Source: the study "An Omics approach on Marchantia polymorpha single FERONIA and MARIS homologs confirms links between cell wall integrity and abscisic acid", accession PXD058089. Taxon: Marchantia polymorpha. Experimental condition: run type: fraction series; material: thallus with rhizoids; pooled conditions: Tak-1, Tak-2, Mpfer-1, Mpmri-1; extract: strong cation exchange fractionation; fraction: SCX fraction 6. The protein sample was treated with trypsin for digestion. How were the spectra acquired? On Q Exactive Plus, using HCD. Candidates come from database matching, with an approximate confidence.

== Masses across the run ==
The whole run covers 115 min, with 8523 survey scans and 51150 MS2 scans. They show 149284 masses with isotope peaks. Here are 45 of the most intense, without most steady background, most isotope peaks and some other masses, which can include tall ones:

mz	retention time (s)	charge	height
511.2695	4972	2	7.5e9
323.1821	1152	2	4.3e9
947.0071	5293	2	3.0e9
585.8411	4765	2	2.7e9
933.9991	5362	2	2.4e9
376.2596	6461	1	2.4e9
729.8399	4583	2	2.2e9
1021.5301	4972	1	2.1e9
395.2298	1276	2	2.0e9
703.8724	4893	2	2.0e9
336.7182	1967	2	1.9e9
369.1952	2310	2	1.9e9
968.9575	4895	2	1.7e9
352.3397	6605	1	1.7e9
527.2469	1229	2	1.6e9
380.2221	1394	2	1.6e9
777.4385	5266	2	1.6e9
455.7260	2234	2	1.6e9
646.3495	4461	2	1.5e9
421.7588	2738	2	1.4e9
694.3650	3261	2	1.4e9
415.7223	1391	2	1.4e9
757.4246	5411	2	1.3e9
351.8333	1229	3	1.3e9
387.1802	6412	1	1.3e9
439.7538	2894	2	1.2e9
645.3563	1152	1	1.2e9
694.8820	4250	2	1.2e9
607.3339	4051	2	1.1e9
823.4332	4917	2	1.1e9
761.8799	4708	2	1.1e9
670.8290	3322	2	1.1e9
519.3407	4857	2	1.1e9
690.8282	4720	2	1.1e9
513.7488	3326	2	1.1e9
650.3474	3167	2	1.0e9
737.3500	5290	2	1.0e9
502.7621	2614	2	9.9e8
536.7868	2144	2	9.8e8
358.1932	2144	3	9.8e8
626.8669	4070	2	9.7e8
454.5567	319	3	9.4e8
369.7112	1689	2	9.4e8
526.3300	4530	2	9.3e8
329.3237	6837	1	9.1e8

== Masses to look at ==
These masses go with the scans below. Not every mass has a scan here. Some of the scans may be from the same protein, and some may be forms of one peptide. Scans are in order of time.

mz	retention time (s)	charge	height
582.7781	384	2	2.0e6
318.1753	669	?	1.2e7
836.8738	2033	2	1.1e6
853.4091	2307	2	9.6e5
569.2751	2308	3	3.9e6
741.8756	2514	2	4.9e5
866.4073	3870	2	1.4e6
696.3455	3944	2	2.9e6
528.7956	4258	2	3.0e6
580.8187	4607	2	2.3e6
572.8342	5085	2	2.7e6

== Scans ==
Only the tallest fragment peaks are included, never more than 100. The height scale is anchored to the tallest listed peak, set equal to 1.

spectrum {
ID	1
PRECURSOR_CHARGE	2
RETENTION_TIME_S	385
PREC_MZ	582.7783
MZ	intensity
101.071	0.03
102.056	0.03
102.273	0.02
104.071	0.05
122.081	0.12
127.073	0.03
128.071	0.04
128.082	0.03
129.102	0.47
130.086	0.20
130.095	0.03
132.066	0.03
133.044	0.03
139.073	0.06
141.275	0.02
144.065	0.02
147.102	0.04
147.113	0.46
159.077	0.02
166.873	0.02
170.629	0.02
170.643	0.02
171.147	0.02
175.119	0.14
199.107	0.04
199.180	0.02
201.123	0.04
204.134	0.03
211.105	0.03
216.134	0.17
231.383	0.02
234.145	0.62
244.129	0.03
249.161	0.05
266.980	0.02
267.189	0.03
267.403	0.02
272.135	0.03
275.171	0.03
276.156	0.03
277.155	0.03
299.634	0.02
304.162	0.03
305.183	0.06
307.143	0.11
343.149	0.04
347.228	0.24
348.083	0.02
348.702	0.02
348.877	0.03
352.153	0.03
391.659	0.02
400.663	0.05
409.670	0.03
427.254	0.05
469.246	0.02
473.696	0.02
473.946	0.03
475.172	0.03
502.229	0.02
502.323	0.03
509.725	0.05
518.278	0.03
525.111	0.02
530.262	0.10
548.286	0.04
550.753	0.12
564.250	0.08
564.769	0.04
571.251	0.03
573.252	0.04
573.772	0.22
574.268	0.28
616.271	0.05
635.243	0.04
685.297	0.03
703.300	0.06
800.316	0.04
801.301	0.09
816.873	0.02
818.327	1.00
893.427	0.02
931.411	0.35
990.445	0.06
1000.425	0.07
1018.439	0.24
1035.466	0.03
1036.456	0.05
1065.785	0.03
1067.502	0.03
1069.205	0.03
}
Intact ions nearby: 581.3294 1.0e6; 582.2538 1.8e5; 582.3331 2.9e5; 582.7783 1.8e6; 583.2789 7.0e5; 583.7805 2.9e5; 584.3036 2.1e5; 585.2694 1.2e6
What it could be:
1. RDETNSDLSK 99%
Assignments:
147.11	y1+
234.15	y2+
347.23	y3+
893.43	y8+
272.14	b2+
502.23	b4+
616.27	b5+
703.30	b6+
352.15	b6++
818.33	b7+
409.67	b7++
931.41	b8+
1018.44	b9+
509.73	b9++
129.10	y1-H2O+
130.09	y1-NH3+
216.13	y2-H2O+
990.45	y9-H2O+
299.63	b5-H2O++
343.15	b6-H2O++
800.32	b7-H2O+
801.30	b7-NH3+
400.66	b7-H2O++
1000.43	b9-H2O+
573.77	precursor-H2O++
574.27	precursor-NH3++
201.12	int LS
102.06	imm. E

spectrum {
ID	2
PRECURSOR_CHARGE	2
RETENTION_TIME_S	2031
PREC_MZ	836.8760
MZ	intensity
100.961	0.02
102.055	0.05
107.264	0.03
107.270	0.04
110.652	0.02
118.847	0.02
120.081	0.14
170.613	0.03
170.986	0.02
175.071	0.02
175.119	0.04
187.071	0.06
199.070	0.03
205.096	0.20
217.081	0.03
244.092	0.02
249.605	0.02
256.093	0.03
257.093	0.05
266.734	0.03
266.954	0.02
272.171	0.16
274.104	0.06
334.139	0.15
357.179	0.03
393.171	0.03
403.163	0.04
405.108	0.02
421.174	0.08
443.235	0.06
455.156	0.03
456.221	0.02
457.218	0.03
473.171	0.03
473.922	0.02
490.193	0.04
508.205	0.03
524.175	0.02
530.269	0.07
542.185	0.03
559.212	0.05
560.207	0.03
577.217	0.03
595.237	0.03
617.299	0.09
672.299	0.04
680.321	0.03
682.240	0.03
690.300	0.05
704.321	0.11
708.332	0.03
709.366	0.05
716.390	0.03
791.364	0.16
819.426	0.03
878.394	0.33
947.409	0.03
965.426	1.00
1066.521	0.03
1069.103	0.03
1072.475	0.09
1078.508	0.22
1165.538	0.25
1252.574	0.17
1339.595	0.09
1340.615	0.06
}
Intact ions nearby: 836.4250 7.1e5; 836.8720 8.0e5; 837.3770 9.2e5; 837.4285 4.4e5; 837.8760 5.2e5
What it could be:
1. FGESSSISSSSSSGNPR 99%
Assignments:
175.12	y1+
272.17	y2+
443.24	y4+
530.27	y5+
617.30	y6+
704.32	y7+
791.36	y8+
878.39	y9+
965.43	y10+
1078.51	y11+
1165.54	y12+
1252.57	y13+
1339.60	y14+
205.10	b2+
334.14	b3+
421.17	b4+
508.21	b5+
595.24	b6+
947.41	y10-H2O+
403.16	b4-H2O+
490.19	b5-H2O+
577.22	b6-H2O+
690.30	b7-H2O+
175.07	int SS
187.07	int GE
199.07	int ES-H2O
217.08	int ES
256.09	int GES-H2O
274.10	int GES
102.06	imm. E
120.08	imm. F

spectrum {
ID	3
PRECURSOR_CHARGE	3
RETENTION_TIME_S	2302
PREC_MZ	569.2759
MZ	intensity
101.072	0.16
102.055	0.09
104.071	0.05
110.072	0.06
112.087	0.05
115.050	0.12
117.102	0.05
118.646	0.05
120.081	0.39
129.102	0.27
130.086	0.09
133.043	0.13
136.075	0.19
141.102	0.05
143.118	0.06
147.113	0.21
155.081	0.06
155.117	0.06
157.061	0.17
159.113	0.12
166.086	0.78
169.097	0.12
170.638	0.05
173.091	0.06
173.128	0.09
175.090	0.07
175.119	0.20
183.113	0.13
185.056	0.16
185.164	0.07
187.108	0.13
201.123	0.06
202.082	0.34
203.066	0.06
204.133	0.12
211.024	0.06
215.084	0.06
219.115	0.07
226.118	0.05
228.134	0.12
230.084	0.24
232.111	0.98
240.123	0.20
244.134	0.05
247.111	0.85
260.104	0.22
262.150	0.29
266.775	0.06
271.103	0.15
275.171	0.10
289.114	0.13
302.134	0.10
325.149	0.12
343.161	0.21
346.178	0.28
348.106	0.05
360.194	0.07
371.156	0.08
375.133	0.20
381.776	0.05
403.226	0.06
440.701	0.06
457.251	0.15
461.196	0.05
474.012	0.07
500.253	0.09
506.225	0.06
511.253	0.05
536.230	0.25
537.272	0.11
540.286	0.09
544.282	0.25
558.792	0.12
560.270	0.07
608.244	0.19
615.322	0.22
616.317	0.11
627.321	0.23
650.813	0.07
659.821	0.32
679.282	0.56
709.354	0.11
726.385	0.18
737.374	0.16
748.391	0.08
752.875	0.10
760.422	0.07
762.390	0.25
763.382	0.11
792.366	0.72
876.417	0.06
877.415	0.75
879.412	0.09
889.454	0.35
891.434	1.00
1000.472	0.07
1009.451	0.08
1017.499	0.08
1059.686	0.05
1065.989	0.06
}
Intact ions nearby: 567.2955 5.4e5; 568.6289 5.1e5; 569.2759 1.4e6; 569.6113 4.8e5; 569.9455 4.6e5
What it could be:
1. SNSVSDVQYVSHQAGK 99%
Assignments:
147.11	y1+
204.13	y2+
275.17	y3+
403.23	y4+
540.29	y5+
627.32	y6+
726.39	y7+
889.45	y8+
1017.50	y9+
558.79	y10++
616.32	y11++
659.82	y12++
709.35	y13++
752.88	y14++
202.08	b2+
289.11	b3+
129.10	y1-H2O+
130.09	y1-NH3+
187.11	y2-NH3+
1000.47	y9-NH3+
500.25	y9-H2O++
650.81	y12-H2O++
185.06	b2-NH3+
271.10	b3-H2O+
371.16	b4-NH3+
302.13	int VSD
343.16	int DVQ
506.23	int DVQY
101.07	imm. Q
110.07	imm. H
136.08	imm. Y
Likely also present: C(+57.02)VDFASGPQR [z=2] - y1+ 175.12, b2+ 260.10, b3+ 375.13, y4+ 457.25, y5+ 544.28, y6+ 615.32, y7+ 762.39, y8+ 877.42

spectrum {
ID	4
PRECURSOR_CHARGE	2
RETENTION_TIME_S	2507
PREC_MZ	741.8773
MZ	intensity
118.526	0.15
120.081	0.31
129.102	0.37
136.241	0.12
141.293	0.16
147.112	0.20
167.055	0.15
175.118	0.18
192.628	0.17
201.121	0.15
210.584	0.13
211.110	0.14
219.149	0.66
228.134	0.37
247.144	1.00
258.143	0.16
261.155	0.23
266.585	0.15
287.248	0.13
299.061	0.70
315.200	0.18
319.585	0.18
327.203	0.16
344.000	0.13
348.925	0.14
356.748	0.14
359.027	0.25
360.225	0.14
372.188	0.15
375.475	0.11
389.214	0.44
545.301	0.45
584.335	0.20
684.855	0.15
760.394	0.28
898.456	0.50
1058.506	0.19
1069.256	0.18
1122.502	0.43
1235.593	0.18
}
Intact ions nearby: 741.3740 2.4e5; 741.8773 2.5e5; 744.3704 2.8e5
What it could be:
1. VFLSQM(+15.99)SQGVNQK via the M+1 peak 99%
Assignments:
147.11	y1+
389.21	y3+
545.30	y5+
760.39	y7+
1122.50	y10+
1235.59	y11+
247.14	b2+
360.23	b3+
129.10	y1-H2O+
258.14	y2-NH3+
372.19	y3-NH3+
219.15	a2+
201.12	int LS
120.08	imm. F

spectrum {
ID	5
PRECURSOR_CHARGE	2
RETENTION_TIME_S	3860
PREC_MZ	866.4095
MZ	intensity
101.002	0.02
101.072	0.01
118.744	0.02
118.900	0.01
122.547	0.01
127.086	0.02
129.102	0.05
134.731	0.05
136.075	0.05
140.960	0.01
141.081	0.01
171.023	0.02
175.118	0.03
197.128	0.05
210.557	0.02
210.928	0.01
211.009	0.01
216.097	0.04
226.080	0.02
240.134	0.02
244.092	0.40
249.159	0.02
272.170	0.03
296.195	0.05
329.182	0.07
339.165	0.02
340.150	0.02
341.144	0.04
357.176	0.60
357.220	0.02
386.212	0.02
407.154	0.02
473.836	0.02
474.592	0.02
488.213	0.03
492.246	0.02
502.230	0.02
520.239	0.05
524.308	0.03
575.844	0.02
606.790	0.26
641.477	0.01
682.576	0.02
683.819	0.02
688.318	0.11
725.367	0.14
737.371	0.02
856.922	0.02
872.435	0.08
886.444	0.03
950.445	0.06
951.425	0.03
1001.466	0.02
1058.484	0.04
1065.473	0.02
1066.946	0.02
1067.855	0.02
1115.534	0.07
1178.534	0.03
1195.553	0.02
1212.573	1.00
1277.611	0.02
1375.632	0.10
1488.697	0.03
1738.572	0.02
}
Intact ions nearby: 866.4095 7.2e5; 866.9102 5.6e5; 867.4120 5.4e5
What it could be:
1. NELYPGGEFPNQNPR 99%
Assignments:
175.12	y1+
272.17	y2+
386.21	y3+
725.37	y6+
872.44	y7+
1001.47	y8+
1212.57	y11+
606.79	y11++
1375.63	y12+
688.32	y12++
244.09	b2+
357.18	b3+
520.24	b4+
1195.55	y11-NH3+
226.08	b2-H2O+
339.17	b3-H2O+
340.15	b3-NH3+
502.23	b4-H2O+
216.10	a2+
329.18	a3+
492.25	a4+
341.14	int PGGE
488.21	int EFPN
101.07	imm. Q
136.08	imm. Y

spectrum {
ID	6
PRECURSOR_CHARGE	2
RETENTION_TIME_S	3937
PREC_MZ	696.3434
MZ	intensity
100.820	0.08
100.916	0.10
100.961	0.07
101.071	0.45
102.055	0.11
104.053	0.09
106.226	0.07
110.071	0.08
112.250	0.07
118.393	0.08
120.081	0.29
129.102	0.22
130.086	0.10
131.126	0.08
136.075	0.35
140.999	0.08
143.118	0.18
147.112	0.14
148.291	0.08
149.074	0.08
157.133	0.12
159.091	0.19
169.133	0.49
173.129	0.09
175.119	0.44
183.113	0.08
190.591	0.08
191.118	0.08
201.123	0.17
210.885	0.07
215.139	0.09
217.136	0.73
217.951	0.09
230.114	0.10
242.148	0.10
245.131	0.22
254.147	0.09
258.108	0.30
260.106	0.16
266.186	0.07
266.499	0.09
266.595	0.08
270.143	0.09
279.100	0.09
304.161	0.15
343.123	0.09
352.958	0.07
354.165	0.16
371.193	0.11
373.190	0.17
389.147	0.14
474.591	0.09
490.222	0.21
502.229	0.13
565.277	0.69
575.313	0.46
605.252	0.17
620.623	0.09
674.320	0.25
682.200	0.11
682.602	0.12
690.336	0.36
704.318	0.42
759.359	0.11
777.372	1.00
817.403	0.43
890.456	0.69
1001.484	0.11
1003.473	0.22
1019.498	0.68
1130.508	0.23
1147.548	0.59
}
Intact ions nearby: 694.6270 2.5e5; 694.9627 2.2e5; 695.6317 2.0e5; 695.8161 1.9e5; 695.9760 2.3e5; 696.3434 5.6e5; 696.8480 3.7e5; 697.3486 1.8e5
What it could be:
1. LMQELSDTGLER 99%
Assignments:
175.12	y1+
304.16	y2+
575.31	y5+
690.34	y6+
777.37	y7+
890.46	y8+
1019.50	y9+
1147.55	y10+
245.13	b2+
373.19	b3+
502.23	b4+
759.36	y7-H2O+
1001.48	y9-H2O+
565.28	y10-H2O++
217.14	a2+
173.13	int LS-CO
183.11	int LS-H2O
201.12	int LS
230.11	int QE-CO
258.11	int QE
260.11	int MQ
371.19	int QEL
389.15	int MQE
101.07	imm. Q
102.06	imm. E
104.05	imm. M
Likely also present: GDAGSWIVDEGER [z=2] - y4+ 490.22, y5+ 605.25, y6+ 704.32, y7+ 817.40

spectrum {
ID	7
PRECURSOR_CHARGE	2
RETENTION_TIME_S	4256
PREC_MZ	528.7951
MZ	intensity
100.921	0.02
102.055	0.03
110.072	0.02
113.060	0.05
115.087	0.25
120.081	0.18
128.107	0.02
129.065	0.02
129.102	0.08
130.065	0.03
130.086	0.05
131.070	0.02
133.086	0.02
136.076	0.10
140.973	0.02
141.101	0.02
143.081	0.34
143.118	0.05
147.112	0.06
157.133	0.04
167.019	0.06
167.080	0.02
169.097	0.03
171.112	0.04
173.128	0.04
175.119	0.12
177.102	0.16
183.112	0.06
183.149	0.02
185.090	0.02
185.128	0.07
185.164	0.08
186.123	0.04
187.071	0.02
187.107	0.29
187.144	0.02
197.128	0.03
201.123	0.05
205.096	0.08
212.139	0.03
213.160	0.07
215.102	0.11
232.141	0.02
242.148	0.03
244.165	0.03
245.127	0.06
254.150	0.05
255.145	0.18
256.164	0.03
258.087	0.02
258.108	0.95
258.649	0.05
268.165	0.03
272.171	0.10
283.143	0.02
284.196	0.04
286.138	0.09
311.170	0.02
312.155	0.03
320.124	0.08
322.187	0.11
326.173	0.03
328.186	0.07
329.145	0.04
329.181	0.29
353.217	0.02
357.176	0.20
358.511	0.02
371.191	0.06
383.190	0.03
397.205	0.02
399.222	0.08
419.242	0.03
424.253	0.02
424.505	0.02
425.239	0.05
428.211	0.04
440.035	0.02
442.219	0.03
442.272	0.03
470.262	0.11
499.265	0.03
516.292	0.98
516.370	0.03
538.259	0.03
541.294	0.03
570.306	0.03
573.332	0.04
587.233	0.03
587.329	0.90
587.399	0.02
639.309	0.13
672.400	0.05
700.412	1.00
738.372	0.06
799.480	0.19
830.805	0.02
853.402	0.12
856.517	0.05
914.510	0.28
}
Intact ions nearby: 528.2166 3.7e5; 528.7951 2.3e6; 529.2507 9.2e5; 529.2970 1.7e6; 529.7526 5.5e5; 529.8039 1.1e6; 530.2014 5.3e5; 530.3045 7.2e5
What it could be:
1. AADVLAPFPR 99%
Assignments:
175.12	y1+
272.17	y2+
419.24	y3+
516.29	y4+
587.33	y5+
700.41	y6+
799.48	y7+
914.51	y8+
143.08	b2+
258.11	b3+
357.18	b4+
470.26	b5+
541.29	b6+
255.15	y2-NH3+
499.27	y4-NH3+
570.31	y5-NH3+
115.09	a2+
329.18	a4+
141.10	int AP-CO
157.13	int LA-CO
169.10	int AP
185.13	int LA
185.16	int VL-CO
187.07	int AD
187.11	int DV-CO
213.16	int VL
215.10	int DV
245.13	int PF
284.20	int VLA
286.14	int ADV
328.19	int DVL
399.22	int ADVL
120.08	imm. F
Likely also present: GFDVTTDFR [z=2] - b2+ 205.10, b3+ 320.12, y2+ 322.19, y4+ 538.26, y5+ 639.31, y6+ 738.37, y7+ 853.40

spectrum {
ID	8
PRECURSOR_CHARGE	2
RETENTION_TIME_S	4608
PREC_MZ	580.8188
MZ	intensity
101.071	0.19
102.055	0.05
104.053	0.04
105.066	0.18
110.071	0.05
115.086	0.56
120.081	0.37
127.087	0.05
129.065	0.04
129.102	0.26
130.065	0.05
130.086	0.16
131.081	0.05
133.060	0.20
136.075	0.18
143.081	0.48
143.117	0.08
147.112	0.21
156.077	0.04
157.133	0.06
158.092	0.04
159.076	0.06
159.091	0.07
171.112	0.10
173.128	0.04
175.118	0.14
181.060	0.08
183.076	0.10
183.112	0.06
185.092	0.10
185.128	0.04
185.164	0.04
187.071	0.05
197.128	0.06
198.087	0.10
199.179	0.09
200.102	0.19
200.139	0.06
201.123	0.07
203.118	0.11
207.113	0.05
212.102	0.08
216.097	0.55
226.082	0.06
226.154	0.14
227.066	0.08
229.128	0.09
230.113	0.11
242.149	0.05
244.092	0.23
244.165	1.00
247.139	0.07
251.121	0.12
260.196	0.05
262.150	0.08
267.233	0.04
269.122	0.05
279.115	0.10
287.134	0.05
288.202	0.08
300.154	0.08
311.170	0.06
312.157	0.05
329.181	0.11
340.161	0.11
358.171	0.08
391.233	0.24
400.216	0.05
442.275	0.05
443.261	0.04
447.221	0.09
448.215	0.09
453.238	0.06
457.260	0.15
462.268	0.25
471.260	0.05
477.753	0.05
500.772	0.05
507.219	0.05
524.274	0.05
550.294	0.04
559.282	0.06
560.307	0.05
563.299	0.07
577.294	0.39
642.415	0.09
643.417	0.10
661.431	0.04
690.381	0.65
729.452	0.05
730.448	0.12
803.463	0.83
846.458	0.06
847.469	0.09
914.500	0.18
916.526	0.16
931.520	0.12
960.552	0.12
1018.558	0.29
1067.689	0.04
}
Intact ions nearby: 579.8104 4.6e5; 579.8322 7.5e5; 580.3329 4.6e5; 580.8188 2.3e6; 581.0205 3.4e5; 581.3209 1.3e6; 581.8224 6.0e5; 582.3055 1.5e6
What it could be:
1. AASQLLDAFPK 99%
Assignments:
147.11	y1+
244.17	y2+
391.23	y3+
462.27	y4+
577.29	y5+
690.38	y6+
803.46	y7+
931.52	y8+
1018.56	y9+
143.08	b2+
230.11	b3+
358.17	b4+
129.10	y1-H2O+
130.09	y1-NH3+
226.15	y2-H2O+
559.28	y5-H2O+
914.50	y8-NH3+
457.26	y8-H2O++
500.77	y9-H2O++
212.10	b3-H2O+
340.16	b4-H2O+
115.09	a2+
131.08	int AS-CO
159.08	int AS
187.07	int DA
198.09	int SQ-H2O
216.10	int SQ
242.15	int QL
269.12	int ASQ-H2O
287.13	int ASQ
300.15	int LDA
311.17	int SQL-H2O
329.18	int SQL
400.22	int ASQL
447.22	int LDAF
101.07	imm. Q
120.08	imm. F

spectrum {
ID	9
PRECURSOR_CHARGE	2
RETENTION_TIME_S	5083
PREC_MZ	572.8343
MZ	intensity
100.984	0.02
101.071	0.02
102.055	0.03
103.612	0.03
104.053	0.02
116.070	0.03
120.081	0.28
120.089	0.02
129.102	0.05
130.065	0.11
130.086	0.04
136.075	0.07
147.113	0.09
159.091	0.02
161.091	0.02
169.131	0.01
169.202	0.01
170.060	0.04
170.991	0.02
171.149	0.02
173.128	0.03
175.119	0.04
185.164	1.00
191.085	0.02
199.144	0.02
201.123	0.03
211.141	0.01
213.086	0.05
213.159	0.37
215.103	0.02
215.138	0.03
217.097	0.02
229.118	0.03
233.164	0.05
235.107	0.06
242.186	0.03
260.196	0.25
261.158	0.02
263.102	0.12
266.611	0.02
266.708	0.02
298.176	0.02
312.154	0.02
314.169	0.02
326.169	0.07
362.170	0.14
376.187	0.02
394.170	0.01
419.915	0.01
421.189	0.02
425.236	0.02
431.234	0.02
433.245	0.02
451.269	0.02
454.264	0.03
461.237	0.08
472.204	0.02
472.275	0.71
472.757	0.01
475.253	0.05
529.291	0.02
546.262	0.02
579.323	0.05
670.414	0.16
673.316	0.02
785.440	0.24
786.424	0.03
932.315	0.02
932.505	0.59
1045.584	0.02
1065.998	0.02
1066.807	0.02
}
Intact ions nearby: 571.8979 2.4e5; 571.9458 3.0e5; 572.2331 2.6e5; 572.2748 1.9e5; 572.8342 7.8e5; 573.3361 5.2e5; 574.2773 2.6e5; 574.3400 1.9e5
What it could be:
1. VIFDVVPDIK 99%
Assignments:
147.11	y1+
260.20	y2+
472.28	y4+
670.41	y6+
785.44	y7+
932.51	y8+
1045.58	y9+
213.16	b2+
475.25	b4+
129.10	y1-H2O+
130.09	y1-NH3+
242.19	y2-H2O+
454.26	y4-H2O+
185.16	a2+
171.15	int VV-CO
199.14	int VV
201.12	int DI-CO
213.09	int PD
215.10	int DV
229.12	int DI
233.16	int IF-CO
235.11	int FD-CO
261.16	int IF
263.10	int FD
312.15	int VPD
314.17	int DVV
326.17	int PDI
362.17	int FDV
376.19	int IFD
425.24	int VPDI
461.24	int FDVV
120.08	imm. F

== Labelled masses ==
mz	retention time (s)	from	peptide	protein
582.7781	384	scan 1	RDETNSDLSK	Amine oxidase (A0A176W1A2)
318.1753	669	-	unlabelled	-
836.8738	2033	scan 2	FGESSSISSSSSSGNPR	ZFYVE26-like TPR repeats domain-containing protein (A0A176W3S7)
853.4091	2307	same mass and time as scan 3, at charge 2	SNSVSDVQYVSHQAGK	ZFYVE26-like TPR repeats domain-containing protein (A0A176W3S7)
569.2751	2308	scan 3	SNSVSDVQYVSHQAGK	ZFYVE26-like TPR repeats domain-containing protein (A0A176W3S7)
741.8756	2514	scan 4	VFLSQM(+15.99)SQGVNQK via the M+1 peak	ZFYVE26-like TPR repeats domain-containing protein (A0A176W3S7)
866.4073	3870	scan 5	NELYPGGEFPNQNPR	Amine oxidase (A0A176W1A2)
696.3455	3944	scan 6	LMQELSDTGLER	ZFYVE26-like TPR repeats domain-containing protein (A0A176W3S7)
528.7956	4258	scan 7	AADVLAPFPR	ZFYVE26-like TPR repeats domain-containing protein (A0A176W3S7)
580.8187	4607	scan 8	AASQLLDAFPK	ZFYVE26-like TPR repeats domain-containing protein (A0A176W3S7)
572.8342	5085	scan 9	VIFDVVPDIK	ZFYVE26-like TPR repeats domain-containing protein (A0A176W3S7)

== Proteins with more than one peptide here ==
- Scans 1 and 5: 2 peptides of Amine oxidase (AXG93_1712s1460, A0A176W1A2). These scans cover residues 35-44 and 677-691 of its 789 residues.
- Scans 2, 3, 4, 6, 7, 8 and 9: 7 peptides of ZFYVE26-like TPR repeats domain-containing protein (AXG93_4193s1000, A0A176W3S7). These scans cover residues 278-294, 385-396, 762-771, 896-905, 1239-1251, 2007-2017 and 2829-2844 of its 2862 residues.